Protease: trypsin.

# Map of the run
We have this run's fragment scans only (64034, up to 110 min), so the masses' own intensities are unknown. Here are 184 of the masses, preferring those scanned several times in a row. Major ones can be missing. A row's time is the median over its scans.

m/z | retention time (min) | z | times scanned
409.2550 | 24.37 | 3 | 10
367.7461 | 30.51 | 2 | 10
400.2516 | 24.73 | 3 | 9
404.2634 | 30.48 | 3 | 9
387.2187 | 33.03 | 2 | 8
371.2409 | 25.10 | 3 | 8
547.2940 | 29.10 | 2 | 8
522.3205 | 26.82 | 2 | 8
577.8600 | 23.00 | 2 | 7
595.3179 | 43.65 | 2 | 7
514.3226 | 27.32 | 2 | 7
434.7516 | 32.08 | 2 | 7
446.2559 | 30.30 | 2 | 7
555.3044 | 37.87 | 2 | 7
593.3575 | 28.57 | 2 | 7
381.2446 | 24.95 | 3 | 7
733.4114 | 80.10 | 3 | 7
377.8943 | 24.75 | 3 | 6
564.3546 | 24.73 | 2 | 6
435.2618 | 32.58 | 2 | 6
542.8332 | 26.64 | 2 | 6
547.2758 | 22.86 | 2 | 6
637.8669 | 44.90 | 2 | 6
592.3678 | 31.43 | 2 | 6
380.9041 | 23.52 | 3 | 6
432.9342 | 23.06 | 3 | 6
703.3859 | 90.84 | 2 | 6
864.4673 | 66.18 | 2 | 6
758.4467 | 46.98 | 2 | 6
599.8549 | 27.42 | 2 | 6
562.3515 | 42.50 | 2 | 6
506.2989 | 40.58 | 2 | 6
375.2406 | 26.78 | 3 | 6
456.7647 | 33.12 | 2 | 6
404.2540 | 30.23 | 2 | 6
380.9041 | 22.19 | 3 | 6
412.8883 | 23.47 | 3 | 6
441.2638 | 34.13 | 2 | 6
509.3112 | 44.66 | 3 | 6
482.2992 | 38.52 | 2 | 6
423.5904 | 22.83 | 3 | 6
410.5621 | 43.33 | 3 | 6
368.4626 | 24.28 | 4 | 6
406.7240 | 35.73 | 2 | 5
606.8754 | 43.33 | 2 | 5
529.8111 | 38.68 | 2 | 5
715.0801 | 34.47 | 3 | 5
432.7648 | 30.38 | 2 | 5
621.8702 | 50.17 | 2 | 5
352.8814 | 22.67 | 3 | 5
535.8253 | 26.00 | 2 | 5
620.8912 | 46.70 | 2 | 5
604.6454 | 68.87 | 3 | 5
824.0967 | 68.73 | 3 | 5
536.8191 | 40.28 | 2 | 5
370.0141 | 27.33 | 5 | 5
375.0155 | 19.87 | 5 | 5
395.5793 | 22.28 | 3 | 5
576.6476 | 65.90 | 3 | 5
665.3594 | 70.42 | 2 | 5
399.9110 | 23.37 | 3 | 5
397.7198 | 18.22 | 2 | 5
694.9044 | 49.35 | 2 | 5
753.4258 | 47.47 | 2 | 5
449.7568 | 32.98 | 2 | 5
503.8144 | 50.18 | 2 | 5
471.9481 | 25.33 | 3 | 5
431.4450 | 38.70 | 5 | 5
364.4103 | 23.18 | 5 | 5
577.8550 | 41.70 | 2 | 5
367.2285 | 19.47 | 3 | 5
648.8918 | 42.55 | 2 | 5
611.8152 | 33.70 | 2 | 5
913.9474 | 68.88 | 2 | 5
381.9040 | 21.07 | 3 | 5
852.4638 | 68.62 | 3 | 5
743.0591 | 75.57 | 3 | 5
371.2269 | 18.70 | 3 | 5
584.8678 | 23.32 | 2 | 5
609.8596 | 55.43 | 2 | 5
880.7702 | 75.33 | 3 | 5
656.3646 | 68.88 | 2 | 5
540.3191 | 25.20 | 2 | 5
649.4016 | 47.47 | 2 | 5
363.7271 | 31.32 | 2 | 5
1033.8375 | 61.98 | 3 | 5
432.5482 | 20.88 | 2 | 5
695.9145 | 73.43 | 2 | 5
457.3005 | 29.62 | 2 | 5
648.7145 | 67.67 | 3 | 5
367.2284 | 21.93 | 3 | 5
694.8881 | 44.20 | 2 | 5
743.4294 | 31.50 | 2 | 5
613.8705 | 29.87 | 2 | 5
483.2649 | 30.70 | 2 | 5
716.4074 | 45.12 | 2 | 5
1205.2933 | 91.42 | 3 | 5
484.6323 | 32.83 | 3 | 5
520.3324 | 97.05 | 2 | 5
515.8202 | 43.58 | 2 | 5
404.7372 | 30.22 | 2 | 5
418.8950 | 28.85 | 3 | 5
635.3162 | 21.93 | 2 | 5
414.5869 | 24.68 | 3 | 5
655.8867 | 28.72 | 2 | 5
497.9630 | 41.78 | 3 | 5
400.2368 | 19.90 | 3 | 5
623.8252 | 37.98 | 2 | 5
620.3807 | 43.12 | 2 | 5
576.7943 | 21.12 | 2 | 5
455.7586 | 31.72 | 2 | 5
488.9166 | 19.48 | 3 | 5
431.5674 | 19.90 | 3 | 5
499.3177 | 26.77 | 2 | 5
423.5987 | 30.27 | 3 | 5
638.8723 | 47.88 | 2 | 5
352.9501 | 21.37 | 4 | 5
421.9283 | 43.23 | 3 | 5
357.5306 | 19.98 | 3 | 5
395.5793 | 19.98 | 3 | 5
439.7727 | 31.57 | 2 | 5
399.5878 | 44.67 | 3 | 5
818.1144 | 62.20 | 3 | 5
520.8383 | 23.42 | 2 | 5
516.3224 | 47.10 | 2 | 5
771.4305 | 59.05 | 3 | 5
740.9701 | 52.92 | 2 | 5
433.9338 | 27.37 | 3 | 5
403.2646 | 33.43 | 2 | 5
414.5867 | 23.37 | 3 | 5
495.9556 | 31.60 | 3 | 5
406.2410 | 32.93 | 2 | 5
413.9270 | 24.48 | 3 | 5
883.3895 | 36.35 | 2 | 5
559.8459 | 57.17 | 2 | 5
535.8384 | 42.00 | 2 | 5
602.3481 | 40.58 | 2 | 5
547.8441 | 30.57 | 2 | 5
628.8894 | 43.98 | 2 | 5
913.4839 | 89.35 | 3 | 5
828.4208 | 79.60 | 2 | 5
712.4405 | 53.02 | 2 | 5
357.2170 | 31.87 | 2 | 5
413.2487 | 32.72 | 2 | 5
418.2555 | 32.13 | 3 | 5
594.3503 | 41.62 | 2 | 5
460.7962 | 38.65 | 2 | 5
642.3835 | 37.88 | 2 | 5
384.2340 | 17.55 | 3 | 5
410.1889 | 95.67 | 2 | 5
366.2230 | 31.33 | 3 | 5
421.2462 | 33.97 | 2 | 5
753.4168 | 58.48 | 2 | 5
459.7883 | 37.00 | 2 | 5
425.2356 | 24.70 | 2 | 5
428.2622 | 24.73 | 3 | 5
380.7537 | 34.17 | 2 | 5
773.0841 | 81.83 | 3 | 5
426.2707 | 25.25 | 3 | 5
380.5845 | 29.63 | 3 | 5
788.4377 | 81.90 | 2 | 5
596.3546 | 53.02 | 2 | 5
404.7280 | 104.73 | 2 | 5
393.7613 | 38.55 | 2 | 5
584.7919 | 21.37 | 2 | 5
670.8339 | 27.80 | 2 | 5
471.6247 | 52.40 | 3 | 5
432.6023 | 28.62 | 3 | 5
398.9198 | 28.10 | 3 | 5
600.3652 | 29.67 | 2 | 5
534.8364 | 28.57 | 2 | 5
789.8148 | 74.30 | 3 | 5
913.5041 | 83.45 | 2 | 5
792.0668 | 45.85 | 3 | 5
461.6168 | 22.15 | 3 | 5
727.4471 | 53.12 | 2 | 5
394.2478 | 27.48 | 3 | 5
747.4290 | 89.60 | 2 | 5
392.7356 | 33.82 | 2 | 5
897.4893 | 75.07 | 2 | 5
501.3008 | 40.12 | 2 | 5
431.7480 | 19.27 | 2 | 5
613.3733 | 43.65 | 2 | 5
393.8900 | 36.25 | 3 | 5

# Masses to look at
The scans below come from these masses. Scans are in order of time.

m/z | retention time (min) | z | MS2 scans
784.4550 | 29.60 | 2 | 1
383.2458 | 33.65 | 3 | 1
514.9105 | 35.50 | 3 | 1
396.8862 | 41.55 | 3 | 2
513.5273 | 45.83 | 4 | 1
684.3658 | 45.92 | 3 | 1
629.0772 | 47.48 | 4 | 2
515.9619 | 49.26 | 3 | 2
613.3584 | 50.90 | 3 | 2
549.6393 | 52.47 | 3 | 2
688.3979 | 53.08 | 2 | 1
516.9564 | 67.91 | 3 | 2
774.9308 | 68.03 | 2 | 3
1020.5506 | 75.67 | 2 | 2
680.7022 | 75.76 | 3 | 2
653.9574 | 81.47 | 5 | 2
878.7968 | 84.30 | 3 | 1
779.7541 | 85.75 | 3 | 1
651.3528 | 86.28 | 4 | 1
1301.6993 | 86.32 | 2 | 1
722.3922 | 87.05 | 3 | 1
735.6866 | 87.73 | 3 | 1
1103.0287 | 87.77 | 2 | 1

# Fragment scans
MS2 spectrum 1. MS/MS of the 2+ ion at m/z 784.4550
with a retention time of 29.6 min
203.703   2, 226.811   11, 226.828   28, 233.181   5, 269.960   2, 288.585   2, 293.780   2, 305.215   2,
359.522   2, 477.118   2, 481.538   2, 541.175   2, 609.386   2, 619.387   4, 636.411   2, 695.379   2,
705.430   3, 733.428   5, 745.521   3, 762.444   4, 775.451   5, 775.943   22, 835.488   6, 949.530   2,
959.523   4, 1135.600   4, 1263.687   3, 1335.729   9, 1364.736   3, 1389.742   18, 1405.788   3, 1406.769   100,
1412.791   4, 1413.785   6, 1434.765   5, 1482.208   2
Matched peaks: 609.386 -> y3; 835.488 -> y5; 949.530 -> y6; 619.387 -> b3; 733.428 -> b4; 959.523 -> b6; 705.430 -> a4; 775.451 -> precursor-H2O(2+); 775.943 -> precursor-NH3(2+); 305.215 -> cleaved tag
Best hit: [TMTpro]-TGRNPQ[Deamidated]TGK[TMTpro] [45%]

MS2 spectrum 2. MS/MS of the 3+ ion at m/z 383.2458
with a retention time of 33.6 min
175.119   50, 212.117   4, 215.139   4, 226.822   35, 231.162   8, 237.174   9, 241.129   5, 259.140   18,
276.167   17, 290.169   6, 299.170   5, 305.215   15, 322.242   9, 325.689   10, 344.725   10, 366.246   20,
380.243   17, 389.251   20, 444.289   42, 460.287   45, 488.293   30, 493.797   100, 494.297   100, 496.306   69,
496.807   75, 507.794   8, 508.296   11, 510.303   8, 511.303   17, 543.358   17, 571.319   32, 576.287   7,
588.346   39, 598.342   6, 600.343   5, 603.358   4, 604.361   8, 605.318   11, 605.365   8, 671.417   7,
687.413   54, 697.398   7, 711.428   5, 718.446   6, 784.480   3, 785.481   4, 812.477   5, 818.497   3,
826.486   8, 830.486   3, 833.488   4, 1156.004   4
Matched peaks: 175.119 -> y1; 276.167 -> y2; 389.251 -> y3; 460.287 -> y4; 588.346 -> y5; 687.413 -> y6; 231.162 -> b1(2+); 344.725 -> b3(2+); 380.243 -> b4(2+); 259.140 -> y2-NH3; 571.319 -> y5-NH3; 543.358 -> b2-NH3; 671.417 -> b3-NH3; 299.170 -> internal VQA; 305.215 -> cleaved tag
Best hit: [TMTpro]-RVQALTR [99%]

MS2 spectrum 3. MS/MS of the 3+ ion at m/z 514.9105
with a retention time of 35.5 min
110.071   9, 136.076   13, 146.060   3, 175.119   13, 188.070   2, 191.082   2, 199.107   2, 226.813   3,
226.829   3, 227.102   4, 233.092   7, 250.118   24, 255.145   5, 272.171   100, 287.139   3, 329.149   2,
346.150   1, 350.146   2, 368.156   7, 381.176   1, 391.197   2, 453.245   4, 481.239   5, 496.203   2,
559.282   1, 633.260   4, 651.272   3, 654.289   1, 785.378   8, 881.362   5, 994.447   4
Matched peaks: no ion series assigned
Best hit: none found

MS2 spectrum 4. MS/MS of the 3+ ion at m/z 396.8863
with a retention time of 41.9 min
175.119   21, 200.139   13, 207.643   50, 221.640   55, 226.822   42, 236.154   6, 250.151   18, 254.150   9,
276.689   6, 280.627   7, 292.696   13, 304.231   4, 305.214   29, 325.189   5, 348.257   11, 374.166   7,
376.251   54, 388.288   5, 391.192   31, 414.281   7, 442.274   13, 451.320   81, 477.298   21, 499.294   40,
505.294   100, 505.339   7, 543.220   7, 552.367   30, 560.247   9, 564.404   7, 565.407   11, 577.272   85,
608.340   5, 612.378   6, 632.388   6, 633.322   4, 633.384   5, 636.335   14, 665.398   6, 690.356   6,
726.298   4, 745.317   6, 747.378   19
Matched peaks: 175.119 -> y1; 391.192 -> y3; 577.272 -> y4; 690.356 -> y5; 747.378 -> y6; 442.274 -> b1; 221.640 -> b1(2+); 499.294 -> b2; 250.151 -> b2(2+); 612.378 -> b3; 374.166 -> y3-NH3; 560.247 -> y4-NH3; 280.627 -> y4-NH3(2+); 414.281 -> a1; 305.214 -> cleaved tag
Best hit: [TMTpro]-HGIWSER [99%]

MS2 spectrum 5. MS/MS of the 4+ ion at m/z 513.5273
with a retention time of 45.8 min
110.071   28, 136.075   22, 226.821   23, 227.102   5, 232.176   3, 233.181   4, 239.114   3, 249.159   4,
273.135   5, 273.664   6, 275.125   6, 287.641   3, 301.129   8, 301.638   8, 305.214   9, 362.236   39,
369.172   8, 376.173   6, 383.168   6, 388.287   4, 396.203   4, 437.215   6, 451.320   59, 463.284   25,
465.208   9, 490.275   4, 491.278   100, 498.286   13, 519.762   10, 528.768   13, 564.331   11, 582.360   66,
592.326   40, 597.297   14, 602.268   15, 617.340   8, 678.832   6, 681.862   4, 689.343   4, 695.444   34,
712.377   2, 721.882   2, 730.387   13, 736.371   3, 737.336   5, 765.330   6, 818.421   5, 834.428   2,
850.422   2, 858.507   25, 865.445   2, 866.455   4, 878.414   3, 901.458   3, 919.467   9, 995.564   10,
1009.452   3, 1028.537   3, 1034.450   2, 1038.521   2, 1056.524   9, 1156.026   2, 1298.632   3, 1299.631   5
Matched peaks: 451.320 -> y1; 582.360 -> y2; 695.444 -> y3; 858.507 -> y4; 995.564 -> y5; 498.286 -> y5(2+); 617.340 -> y7(2+); 681.862 -> y8(2+); 730.387 -> y9(2+); 362.236 -> b1; 491.278 -> b2; 592.326 -> b3; 818.421 -> b5; 919.467 -> b6; 1056.524 -> b7; 528.768 -> b7(2+); 597.297 -> b8(2+); 678.832 -> b9(2+); 901.458 -> b6-H2O; 1038.521 -> b7-H2O; 519.762 -> b7-H2O(2+); 463.284 -> a2; 564.331 -> a3; 1028.537 -> a7; 227.102 -> internal PE; 239.114 -> internal TH; 273.135 -> internal HY-CO; 275.125 -> internal HH; 301.129 -> internal HY; 376.173 -> internal THH; 465.208 -> internal PETH; 602.268 -> internal PETHH; 765.330 -> internal PETHHY; 110.071 -> imm(H); 136.075 -> imm(Y); 305.214 -> cleaved tag
Best hit: [TMTpro]-GETPETHHYLMK[TMTpro] [99%]

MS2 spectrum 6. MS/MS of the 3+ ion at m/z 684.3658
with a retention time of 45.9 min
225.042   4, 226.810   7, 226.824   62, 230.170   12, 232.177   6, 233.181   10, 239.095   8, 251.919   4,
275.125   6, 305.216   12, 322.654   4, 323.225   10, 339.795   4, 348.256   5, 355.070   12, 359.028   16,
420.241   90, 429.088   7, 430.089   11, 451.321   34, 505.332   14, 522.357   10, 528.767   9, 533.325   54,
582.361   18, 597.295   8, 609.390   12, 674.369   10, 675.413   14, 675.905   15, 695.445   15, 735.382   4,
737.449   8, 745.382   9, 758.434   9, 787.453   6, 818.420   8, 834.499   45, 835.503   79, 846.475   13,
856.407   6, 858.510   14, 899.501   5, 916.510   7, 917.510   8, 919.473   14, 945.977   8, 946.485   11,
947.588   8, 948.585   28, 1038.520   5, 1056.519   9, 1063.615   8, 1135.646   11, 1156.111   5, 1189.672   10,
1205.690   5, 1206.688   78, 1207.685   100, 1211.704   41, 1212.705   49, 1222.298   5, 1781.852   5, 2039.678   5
Same neutral mass as scan 5, at another charge and at about the same time. Shared peaks include that scan's b6, b7, b7(2+), b8(2+), y1, y2, y3 and y4.
Matched peaks: 451.321 -> y1; 582.361 -> y2; 695.445 -> y3; 858.510 -> y4; 818.420 -> b5; 919.473 -> b6; 1056.519 -> b7; 528.767 -> b7(2+); 597.295 -> b8(2+); 735.382 -> b10(2+); 1038.520 -> b7-H2O; 305.216 -> cleaved tag
Best hit: [TMTpro]-GETPETHHYLMK[TMTpro] [90%]
Probable co-eluting peptide: [TMTpro]-DLPQSAK[TMTpro]/2 at m/z 683.91, with 522.357 -> y2; 533.325 -> b2; 609.390 -> y3; 737.449 -> y4; 758.434 -> b4; 834.499 -> y5; 916.510 -> b6; 947.588 -> y6

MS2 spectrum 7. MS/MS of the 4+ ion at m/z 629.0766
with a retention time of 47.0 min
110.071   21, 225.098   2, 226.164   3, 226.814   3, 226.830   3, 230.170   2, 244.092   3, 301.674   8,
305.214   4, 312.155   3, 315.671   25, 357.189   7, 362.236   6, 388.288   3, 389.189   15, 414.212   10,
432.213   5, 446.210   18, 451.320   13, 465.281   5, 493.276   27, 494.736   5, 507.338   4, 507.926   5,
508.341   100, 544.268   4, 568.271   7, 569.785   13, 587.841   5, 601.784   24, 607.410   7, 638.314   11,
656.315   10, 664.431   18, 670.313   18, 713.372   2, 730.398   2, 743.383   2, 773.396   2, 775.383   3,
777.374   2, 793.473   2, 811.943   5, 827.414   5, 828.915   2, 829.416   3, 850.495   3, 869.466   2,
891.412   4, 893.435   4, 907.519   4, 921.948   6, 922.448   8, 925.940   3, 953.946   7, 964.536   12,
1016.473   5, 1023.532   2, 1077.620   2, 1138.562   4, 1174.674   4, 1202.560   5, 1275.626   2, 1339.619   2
Matched peaks: 451.320 -> y1; 226.164 -> y1(2+); 508.341 -> y2; 607.410 -> y3; 664.431 -> y4; 793.473 -> y5; 850.495 -> y6; 907.519 -> y7; 964.536 -> y8; 1077.620 -> y9; 1174.674 -> y10; 587.841 -> y10(2+); 811.943 -> y14(2+); 362.236 -> b1; 493.276 -> b2; 315.671 -> b3(2+); 777.374 -> b4; 389.189 -> b4(2+); 891.412 -> b5; 446.210 -> b5(2+); 494.736 -> b6(2+); 544.268 -> b7(2+); 1202.560 -> b8; 601.784 -> b8(2+); 1339.619 -> b9; 670.313 -> b9(2+); 775.383 -> b11(2+); 953.946 -> b16(2+); 713.372 -> b4-CH4SO; 827.414 -> b5-CH4SO; 1023.532 -> b7-CH4SO; 1138.562 -> b8-CH4SO; 1275.626 -> b9-CH4SO; 465.281 -> a2; 244.092 -> internal GGE; 312.155 -> internal PVD; 110.071 -> imm(H); 305.214 -> cleaved tag
Best hit: [TMTpro]-GMHM[Oxidation]NPVDHPLGGGEGVGK[TMTpro] [99%]

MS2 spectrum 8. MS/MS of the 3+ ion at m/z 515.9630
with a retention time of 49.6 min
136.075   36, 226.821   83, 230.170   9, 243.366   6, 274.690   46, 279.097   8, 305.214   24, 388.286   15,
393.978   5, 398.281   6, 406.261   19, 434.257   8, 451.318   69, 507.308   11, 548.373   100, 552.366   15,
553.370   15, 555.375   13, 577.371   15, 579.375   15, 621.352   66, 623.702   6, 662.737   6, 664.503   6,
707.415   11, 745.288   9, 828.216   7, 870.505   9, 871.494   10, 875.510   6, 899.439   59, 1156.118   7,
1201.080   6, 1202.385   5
Matched peaks: 451.318 -> y1; 548.373 -> y2; 274.690 -> y2(2+); 406.261 -> b1; 507.308 -> b2; 621.352 -> b3; 899.439 -> b5; 279.097 -> internal YD; 136.075 -> imm(Y); 305.214 -> cleaved tag
Best hit: [TMTpro]-TTNYDVPK[TMTpro] [99%]

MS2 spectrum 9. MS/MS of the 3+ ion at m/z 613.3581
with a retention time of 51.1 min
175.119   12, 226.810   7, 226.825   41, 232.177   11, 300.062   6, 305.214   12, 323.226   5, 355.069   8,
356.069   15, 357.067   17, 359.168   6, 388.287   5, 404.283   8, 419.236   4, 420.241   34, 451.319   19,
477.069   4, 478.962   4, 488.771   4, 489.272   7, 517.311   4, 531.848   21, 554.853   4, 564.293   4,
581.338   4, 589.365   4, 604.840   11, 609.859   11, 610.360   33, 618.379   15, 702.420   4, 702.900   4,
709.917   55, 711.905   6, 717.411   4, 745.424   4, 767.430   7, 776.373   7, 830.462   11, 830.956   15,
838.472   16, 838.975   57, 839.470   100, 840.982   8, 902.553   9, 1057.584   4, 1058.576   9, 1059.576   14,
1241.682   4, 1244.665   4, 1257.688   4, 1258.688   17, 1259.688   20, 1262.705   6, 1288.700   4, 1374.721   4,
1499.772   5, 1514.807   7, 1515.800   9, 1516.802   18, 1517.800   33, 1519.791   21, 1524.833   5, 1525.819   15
Matched peaks: 175.119 -> y1; 517.311 -> y4; 531.848 -> y6(2+); 589.365 -> y7(2+); 709.917 -> y10(2+); 420.241 -> b1; 564.293 -> b3; 776.373 -> b5; 604.840 -> b6(2+); 711.905 -> b8(2+); 702.900 -> b8-H2O(2+); 305.214 -> cleaved tag
Best hit: [TMTpro]-N[Deamidated]SGPDK[TMTpro]LTLQR [99%]

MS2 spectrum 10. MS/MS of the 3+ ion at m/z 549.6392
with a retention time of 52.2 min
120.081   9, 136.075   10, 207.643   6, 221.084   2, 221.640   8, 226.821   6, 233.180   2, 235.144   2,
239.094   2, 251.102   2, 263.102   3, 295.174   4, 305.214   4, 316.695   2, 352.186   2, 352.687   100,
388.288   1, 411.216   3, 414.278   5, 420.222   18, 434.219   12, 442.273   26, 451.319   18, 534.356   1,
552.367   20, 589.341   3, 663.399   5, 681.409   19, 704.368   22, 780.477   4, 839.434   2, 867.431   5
Matched peaks: 451.319 -> y1; 552.367 -> y2; 681.409 -> y3; 780.477 -> y4; 442.273 -> b1; 221.640 -> b1(2+); 589.341 -> b2; 295.174 -> b2(2+); 704.368 -> b3; 352.687 -> b3(2+); 867.431 -> b4; 434.219 -> b4(2+); 534.356 -> y2-H2O; 663.399 -> y3-H2O; 414.278 -> a1; 839.434 -> a4; 263.102 -> internal FD; 120.081 -> imm(F); 136.075 -> imm(Y); 305.214 -> cleaved tag
Best hit: [TMTpro]-HFDYVETK[TMTpro] [99%]

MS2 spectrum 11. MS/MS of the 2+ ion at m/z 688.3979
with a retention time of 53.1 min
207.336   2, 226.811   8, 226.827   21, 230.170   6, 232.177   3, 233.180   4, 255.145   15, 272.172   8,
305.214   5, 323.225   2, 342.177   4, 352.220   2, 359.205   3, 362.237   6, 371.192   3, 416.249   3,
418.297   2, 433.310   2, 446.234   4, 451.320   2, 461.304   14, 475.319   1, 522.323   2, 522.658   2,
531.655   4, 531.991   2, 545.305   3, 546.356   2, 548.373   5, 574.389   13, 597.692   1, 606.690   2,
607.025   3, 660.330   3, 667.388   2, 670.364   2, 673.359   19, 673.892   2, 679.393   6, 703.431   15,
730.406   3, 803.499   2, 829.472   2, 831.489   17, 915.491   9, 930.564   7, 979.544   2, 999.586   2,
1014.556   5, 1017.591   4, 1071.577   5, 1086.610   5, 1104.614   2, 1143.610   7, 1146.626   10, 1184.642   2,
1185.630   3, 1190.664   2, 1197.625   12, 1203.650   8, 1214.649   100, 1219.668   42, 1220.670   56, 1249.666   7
Matched peaks: 272.172 -> y2; 359.205 -> y3; 446.234 -> y4; 545.305 -> y5; 673.359 -> y6; 915.491 -> y8; 1014.556 -> y9; 362.237 -> b1; 461.304 -> b2; 574.389 -> b3; 703.431 -> b4; 831.489 -> b5; 930.564 -> b6; 1017.591 -> b7; 1104.614 -> b8; 255.145 -> y2-NH3; 342.177 -> y3-NH3; 999.586 -> b7-H2O; 1086.610 -> b8-H2O; 1184.642 -> b9-NH3; 433.310 -> a2; 803.499 -> a5; 679.393 -> precursor-H2O(2+); 371.192 -> internal LEQ; 305.214 -> cleaved tag
Best hit: [TMTpro]-GVLEQVSSPR [99%]

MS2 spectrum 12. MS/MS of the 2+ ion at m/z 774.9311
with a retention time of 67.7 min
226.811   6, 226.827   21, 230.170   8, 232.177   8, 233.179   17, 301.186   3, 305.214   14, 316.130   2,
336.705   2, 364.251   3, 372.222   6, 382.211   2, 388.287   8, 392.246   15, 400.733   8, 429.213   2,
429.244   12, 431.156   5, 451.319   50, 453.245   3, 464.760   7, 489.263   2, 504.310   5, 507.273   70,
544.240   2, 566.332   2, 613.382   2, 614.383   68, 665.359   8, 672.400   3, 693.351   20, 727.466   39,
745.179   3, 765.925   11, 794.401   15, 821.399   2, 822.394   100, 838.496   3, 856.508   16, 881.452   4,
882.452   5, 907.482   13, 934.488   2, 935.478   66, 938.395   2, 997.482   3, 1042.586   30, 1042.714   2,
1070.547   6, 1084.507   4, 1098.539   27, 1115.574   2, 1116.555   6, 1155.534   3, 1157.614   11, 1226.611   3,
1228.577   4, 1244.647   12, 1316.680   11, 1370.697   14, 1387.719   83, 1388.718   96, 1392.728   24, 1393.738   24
Matched peaks: 451.319 -> y1; 614.383 -> y2; 727.466 -> y3; 856.508 -> y4; 1042.586 -> y5; 1157.614 -> y6; 392.246 -> b1; 507.273 -> b2; 693.351 -> b3; 822.394 -> b4; 935.478 -> b5; 1098.539 -> b6; 838.496 -> y4-H2O; 489.263 -> b2-H2O; 364.251 -> a1; 665.359 -> a3; 794.401 -> a4; 907.482 -> a5; 1070.547 -> a6; 765.925 -> precursor-H2O(2+); 316.130 -> internal WE; 429.213 -> internal WEI; 431.156 -> internal DWE; 544.240 -> internal DWEI; 305.214 -> cleaved tag
Best hit: [TMTpro]-SDWEIYK[TMTpro] [99%]

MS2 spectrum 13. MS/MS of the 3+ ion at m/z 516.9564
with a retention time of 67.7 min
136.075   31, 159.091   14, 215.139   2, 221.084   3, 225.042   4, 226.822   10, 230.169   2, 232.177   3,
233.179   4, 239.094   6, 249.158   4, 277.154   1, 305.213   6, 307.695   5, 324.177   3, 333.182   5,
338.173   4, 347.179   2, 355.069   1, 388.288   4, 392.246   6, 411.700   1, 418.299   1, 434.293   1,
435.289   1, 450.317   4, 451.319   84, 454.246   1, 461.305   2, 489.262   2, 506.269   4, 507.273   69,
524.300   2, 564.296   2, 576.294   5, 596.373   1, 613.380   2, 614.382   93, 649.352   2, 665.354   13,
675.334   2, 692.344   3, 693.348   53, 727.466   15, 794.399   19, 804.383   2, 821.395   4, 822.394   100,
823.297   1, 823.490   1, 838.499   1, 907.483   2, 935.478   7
The same neutral mass as scan 12, at another charge and at about the same time. Shared peaks include scan 12's b1, b2, b3, b4, b5, y1, y2 and y3.
Matched peaks: 451.319 -> y1; 614.382 -> y2; 307.695 -> y2(2+); 727.466 -> y3; 392.246 -> b1; 507.273 -> b2; 693.348 -> b3; 822.394 -> b4; 935.478 -> b5; 434.293 -> y1-NH3; 596.373 -> y2-H2O; 838.499 -> y4-H2O; 489.262 -> b2-H2O; 675.334 -> b3-H2O; 804.383 -> b4-H2O; 665.354 -> a3; 794.399 -> a4; 907.483 -> a5; 249.158 -> internal IY-CO; 277.154 -> internal IY; 136.075 -> imm(Y); 159.091 -> imm(W); 305.213 -> cleaved tag
Best hit: [TMTpro]-SDWEIYK[TMTpro] [99%]

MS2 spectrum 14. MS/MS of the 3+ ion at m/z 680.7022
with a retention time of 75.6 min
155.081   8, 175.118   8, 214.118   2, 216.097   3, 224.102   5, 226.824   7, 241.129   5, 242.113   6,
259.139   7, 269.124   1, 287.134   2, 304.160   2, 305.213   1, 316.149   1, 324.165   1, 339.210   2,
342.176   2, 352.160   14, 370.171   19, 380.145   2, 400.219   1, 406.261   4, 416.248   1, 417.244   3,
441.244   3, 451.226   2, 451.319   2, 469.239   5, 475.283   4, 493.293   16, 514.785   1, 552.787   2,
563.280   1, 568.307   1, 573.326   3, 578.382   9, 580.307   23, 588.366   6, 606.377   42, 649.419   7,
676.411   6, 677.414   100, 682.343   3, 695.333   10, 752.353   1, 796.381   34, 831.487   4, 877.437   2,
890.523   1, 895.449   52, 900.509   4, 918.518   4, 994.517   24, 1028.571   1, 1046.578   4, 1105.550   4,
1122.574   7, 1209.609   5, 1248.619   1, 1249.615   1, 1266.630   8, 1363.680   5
Matched peaks: 175.118 -> y1; 304.160 -> y2; 417.244 -> y3; 580.307 -> y4; 695.333 -> y5; 796.381 -> y6; 895.449 -> y7; 994.517 -> y8; 1122.574 -> y9; 1209.609 -> y10; 1266.630 -> y11; 1363.680 -> y12; 682.343 -> y12(2+); 406.261 -> b1; 493.293 -> b2; 606.377 -> b3; 677.414 -> b4; 831.487 -> b6; 918.518 -> b7; 1046.578 -> b8; 287.134 -> y2-NH3; 400.219 -> y3-NH3; 563.280 -> y4-NH3; 877.437 -> y7-H2O; 1105.550 -> y9-NH3; 552.787 -> y9-H2O(2+); 1248.619 -> y11-H2O; 475.283 -> b2-H2O; 588.366 -> b3-H2O; 900.509 -> b7-H2O; 1028.571 -> b8-H2O; 578.382 -> a3; 649.419 -> a4; 890.523 -> a7; 155.081 -> internal PG; 216.097 -> internal SQ; 224.102 -> internal PGS-H2O; 242.113 -> internal PGS; 316.149 -> internal VTD; 370.171 -> internal PGSQ; 380.145 -> internal TDY; 469.239 -> internal PGSQV; 568.307 -> internal PGSQVV; 305.213 -> cleaved tag; 1249.615 -> y11-H2O 13C
Best hit: [TMTpro]-TSLAPGSQVVTDYLER [99%]

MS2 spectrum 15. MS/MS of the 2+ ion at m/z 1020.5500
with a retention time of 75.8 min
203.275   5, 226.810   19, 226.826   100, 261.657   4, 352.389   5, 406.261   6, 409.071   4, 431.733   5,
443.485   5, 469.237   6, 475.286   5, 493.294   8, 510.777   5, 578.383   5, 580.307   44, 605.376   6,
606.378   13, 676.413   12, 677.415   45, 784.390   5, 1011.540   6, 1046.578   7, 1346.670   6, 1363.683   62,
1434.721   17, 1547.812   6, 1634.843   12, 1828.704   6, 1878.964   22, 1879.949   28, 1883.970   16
Same neutral mass as scan 14, in a different charge state and at about the same time. Recurring here: scan 14's b1, b2, b3, b4, b8, y4 and y12.
Matched peaks: 580.307 -> y4; 1363.683 -> y12; 1434.721 -> y13; 1547.812 -> y14; 1634.843 -> y15; 406.261 -> b1; 493.294 -> b2; 606.378 -> b3; 677.415 -> b4; 1046.578 -> b8; 475.286 -> b2-H2O; 578.383 -> a3; 1011.540 -> precursor-H2O(2+); 469.237 -> internal PGSQV
Best hit: [TMTpro]-TSLAPGSQVVTDYLER [90%]

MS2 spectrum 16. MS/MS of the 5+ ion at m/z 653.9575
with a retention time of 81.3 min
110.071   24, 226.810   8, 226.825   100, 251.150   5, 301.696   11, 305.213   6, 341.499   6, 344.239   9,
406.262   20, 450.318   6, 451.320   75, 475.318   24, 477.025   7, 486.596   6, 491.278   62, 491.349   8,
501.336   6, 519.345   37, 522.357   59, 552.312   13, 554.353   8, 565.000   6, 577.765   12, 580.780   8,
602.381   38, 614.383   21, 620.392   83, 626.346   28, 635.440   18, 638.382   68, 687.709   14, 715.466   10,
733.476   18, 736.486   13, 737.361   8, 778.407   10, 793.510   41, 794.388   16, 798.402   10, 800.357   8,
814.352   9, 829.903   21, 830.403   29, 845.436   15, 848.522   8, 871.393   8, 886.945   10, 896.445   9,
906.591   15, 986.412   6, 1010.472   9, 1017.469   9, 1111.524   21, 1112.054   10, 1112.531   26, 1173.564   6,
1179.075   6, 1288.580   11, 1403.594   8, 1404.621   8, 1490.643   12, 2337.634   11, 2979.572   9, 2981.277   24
Matched peaks: 451.320 -> y1; 522.357 -> y2; 635.440 -> y3; 736.486 -> y4; 793.510 -> y5; 906.591 -> y6; 406.262 -> b1; 519.345 -> b2; 620.392 -> b3; 733.476 -> b4; 501.336 -> b2-H2O; 602.381 -> b3-H2O; 715.466 -> b4-H2O; 491.349 -> a2; 110.071 -> imm(H); 305.213 -> cleaved tag
Best hit: [TMTpro]-TLTIADNGVGM[Oxidation]NRDDVIDHLGTIAK[TMTpro] isolated at M+2 [75%]; else [TMTpro]-TLTIADNGVGMNRDDVIDH[Oxidation]LGTIAK[TMTpro] isolated at M+2 [10%]
The doubt is over which residue is modified.

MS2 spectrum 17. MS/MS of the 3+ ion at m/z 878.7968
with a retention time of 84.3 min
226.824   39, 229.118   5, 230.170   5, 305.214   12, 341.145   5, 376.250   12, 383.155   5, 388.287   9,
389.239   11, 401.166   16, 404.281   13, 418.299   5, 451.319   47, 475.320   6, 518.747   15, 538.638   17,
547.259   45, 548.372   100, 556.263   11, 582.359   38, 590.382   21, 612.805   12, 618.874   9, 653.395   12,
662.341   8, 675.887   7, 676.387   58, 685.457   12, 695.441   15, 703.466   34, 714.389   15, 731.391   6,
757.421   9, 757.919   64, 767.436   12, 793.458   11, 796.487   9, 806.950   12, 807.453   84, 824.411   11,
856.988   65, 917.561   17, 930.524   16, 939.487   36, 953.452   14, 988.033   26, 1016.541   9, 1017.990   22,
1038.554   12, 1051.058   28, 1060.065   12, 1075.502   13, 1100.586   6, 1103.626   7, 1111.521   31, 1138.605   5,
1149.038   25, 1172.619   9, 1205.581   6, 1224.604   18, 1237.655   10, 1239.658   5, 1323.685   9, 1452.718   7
Matched peaks: 451.319 -> y1; 548.372 -> y2; 695.441 -> y3; 796.487 -> y4; 376.250 -> b1; 824.411 -> b4; 953.452 -> b5; 1111.521 -> b7; 1224.604 -> b8; 1323.685 -> b9; 1452.718 -> b10; 305.214 -> cleaved tag
Best hit: [TMTpro]-ATW[Dioxidation]EETGLVELGSETFPK[TMTpro] [85%]

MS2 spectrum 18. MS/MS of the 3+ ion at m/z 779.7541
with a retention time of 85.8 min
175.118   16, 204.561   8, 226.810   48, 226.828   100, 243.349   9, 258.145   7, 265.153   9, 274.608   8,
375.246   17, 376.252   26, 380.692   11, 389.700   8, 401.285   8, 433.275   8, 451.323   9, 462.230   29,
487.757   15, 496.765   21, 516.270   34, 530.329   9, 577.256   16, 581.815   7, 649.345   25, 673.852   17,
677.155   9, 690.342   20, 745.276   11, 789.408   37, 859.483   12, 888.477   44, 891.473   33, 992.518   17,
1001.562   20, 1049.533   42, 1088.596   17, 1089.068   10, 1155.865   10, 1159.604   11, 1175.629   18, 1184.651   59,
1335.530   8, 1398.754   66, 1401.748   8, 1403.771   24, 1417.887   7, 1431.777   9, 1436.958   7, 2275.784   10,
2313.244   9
Matched peaks: 175.118 -> y1; 462.230 -> y4; 577.256 -> y5; 690.342 -> y6; 789.408 -> y7; 888.477 -> y8; 1001.562 -> y9; 1088.596 -> y10; 1175.629 -> y11; 433.275 -> b1; 649.345 -> b3; 891.473 -> b5; 992.518 -> b6; 1049.533 -> b7; 1431.777 -> b11-H2O; 258.145 -> internal GLS
Best hit: [TMTpro]-QTDELTGLSSLVVLDSAER [99%]
Probable co-eluting peptide: [TMTpro]-APVESLEELIR/2 at m/z 780.45, with 401.285 -> y3; 530.329 -> y4; 859.483 -> y7; 1184.651 -> y10

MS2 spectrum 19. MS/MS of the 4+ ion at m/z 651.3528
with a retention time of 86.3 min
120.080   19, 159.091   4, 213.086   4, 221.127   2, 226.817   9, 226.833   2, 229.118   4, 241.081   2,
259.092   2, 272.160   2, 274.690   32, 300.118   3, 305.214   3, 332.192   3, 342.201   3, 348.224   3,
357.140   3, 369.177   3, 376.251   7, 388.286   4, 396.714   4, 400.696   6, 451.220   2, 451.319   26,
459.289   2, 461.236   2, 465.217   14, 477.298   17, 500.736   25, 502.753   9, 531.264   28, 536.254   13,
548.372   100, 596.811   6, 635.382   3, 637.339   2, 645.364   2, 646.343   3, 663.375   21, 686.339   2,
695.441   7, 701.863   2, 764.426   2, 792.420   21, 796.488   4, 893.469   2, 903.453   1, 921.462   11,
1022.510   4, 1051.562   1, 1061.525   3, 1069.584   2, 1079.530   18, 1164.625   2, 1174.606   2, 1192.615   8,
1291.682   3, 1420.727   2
Compared with scan 17, this peptide measures about 31.99 Da lighter. Shared peaks include that scan's b1, y1, y2, y3 and y4. Shifted by that mass: scan 17's b4 to 792.420, b5 to 921.462, b7 to 1079.530, b8 to 1192.615, b9 to 1291.682.
Matched peaks: 451.319 -> y1; 548.372 -> y2; 274.690 -> y2(2+); 695.441 -> y3; 348.224 -> y3(2+); 796.488 -> y4; 1069.584 -> y7; 376.251 -> b1; 477.298 -> b2; 663.375 -> b3; 792.420 -> b4; 921.462 -> b5; 1022.510 -> b6; 1079.530 -> b7; 1192.615 -> b8; 1291.682 -> b9; 1420.727 -> b10; 459.289 -> b2-H2O; 645.364 -> b3-H2O; 903.453 -> b5-H2O; 1061.525 -> b7-H2O; 1174.606 -> b8-H2O; 635.382 -> a3; 764.426 -> a4; 893.469 -> a5; 1164.625 -> a8; 229.118 -> internal VE; 241.081 -> internal EE-H2O; 259.092 -> internal EE; 272.160 -> internal TGL; 342.201 -> internal LVE; 120.080 -> imm(F); 159.091 -> imm(W); 305.214 -> cleaved tag
Best hit: [TMTpro]-ATWEETGLVELGSETFPK[TMTpro] [99%]

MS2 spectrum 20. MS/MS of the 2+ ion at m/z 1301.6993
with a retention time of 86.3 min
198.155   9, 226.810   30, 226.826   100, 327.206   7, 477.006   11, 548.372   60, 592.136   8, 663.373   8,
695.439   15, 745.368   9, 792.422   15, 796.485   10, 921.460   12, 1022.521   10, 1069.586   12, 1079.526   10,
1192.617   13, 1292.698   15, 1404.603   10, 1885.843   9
Same neutral mass as scan 19, at another charge and at about the same time. Shared peaks include scan 19's b5, b6, b7, b8, y2, y3, y4 and y7.
Matched peaks: 548.372 -> y2; 695.439 -> y3; 796.485 -> y4; 1069.586 -> y7; 663.373 -> b3; 792.422 -> b4; 921.460 -> b5; 1022.521 -> b6; 1079.526 -> b7; 1192.617 -> b8; 1292.698 -> precursor-H2O(2+)
Best hit: [TMTpro]-ATWEETGLVELGSETFPK[TMTpro] [99%]

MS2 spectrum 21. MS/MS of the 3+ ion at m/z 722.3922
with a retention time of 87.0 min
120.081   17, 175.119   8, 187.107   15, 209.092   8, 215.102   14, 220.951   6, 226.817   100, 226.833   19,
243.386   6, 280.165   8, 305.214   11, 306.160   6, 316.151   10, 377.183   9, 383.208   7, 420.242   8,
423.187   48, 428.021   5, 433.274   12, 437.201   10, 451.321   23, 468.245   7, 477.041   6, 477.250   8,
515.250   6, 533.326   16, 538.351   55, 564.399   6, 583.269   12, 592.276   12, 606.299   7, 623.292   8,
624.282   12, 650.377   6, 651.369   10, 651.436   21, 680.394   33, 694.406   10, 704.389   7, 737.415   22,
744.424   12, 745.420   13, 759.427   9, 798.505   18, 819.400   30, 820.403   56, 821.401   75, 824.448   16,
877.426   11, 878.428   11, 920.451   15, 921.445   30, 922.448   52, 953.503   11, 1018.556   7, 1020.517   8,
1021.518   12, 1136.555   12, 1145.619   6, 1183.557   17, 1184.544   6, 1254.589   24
Matched peaks: 451.321 -> y1; 538.351 -> y2; 651.436 -> y3; 798.505 -> y4; 420.242 -> b1; 533.326 -> b2; 680.394 -> b3; 737.415 -> b4; 824.448 -> b5; 1254.589 -> b9; 120.081 -> imm(F); 305.214 -> cleaved tag
Best hit: [TMTpro]-DLFGSEDDALFLSK[TMTpro] [99%]

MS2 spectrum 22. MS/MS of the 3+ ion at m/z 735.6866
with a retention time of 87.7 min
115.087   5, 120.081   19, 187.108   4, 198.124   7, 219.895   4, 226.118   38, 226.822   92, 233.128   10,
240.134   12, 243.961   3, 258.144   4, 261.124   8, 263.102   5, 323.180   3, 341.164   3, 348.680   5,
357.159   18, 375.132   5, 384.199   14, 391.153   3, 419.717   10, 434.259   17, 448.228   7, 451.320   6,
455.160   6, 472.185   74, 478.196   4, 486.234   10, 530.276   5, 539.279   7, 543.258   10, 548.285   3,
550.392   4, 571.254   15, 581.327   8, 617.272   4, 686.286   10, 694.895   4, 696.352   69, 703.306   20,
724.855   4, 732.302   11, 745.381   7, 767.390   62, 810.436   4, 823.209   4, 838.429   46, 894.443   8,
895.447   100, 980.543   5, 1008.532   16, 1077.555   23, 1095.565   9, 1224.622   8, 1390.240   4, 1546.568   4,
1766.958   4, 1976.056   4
Matched peaks: 478.196 -> y4; 703.306 -> y6; 434.259 -> b1; 581.327 -> b2; 696.352 -> b3; 767.390 -> b4; 838.429 -> b5; 895.447 -> b6; 1008.532 -> b7; 1095.565 -> b8; 686.286 -> y6-NH3; 1077.555 -> b8-H2O; 1224.622 -> b9-H2O; 810.436 -> a5; 980.543 -> a7; 198.124 -> internal PQ-CO; 226.118 -> internal PQ; 233.128 -> internal PY-CO; 240.134 -> internal GIS-H2O; 258.144 -> internal GIS; 261.124 -> internal PY; 263.102 -> internal FD; 357.159 -> internal PQM; 375.132 -> internal QMD; 472.185 -> internal PQMD; 486.234 -> internal PYPQ; 571.254 -> internal PQMDV; 617.272 -> internal PYPQM; 732.302 -> internal PYPQMD; 120.081 -> imm(F)
Best hit: [TMTpro]-EFDAAGISFPYPQMDVN [99%]

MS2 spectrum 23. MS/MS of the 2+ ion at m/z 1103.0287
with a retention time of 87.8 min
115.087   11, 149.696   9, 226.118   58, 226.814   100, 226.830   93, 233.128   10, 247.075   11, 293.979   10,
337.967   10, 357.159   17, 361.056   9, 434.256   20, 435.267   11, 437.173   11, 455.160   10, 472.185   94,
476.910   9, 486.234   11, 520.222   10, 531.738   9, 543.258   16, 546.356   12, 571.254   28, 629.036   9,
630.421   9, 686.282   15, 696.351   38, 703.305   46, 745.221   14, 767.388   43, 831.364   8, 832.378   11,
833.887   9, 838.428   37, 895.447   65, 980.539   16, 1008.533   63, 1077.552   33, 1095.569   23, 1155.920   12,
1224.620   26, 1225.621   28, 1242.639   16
The same neutral mass as scan 22, in a different charge state and at about the same time. Recurring here: that scan's b1, b3, b4, b5, b6, b7, b8 and y6.
Matched peaks: 703.305 -> y6; 434.256 -> b1; 696.351 -> b3; 767.388 -> b4; 838.428 -> b5; 895.447 -> b6; 1008.533 -> b7; 1095.569 -> b8; 1242.639 -> b9; 686.282 -> y6-NH3; 1077.552 -> b8-H2O; 1224.620 -> b9-H2O; 980.539 -> a7; 357.159 -> internal PQM; 472.185 -> internal PQMD; 486.234 -> internal PYPQ; 520.222 -> internal YPQM; 571.254 -> internal PQMDV; 1225.621 -> b9-H2O 13C
Best hit: [TMTpro]-EFDAAGISFPYPQMDVN [99%]

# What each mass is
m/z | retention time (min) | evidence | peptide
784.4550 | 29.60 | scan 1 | [TMTpro]-TGRNPQ[Deamidated]TGK[TMTpro] (only a guess)
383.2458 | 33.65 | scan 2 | [TMTpro]-RVQALTR
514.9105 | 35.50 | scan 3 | no label
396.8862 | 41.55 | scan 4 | [TMTpro]-HGIWSER
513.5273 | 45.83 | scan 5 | [TMTpro]-GETPETHHYLMK[TMTpro]
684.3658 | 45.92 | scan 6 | [TMTpro]-GETPETHHYLMK[TMTpro]
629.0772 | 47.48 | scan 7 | [TMTpro]-GMHM[Oxidation]NPVDHPLGGGEGVGK[TMTpro]
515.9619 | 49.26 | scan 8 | [TMTpro]-TTNYDVPK[TMTpro]
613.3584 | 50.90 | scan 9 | [TMTpro]-N[Deamidated]SGPDK[TMTpro]LTLQR
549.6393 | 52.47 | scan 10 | [TMTpro]-HFDYVETK[TMTpro]
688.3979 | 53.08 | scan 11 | [TMTpro]-GVLEQVSSPR
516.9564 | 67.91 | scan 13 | [TMTpro]-SDWEIYK[TMTpro]
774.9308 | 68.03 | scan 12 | [TMTpro]-SDWEIYK[TMTpro]
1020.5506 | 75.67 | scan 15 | [TMTpro]-TSLAPGSQVVTDYLER
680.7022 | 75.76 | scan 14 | [TMTpro]-TSLAPGSQVVTDYLER
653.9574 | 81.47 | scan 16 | [TMTpro]-TLTIADNGVGM[Oxidation]NRDDVIDHLGTIAK[TMTpro] isolated at M+2 (site uncertain)
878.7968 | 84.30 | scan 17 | [TMTpro]-ATW[Dioxidation]EETGLVELGSETFPK[TMTpro]
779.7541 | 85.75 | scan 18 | [TMTpro]-QTDELTGLSSLVVLDSAER
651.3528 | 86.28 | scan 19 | [TMTpro]-ATWEETGLVELGSETFPK[TMTpro]
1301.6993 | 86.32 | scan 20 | [TMTpro]-ATWEETGLVELGSETFPK[TMTpro]
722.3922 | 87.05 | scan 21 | [TMTpro]-DLFGSEDDALFLSK[TMTpro]
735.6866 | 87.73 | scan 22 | [TMTpro]-EFDAAGISFPYPQMDVN
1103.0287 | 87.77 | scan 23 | [TMTpro]-EFDAAGISFPYPQMDVN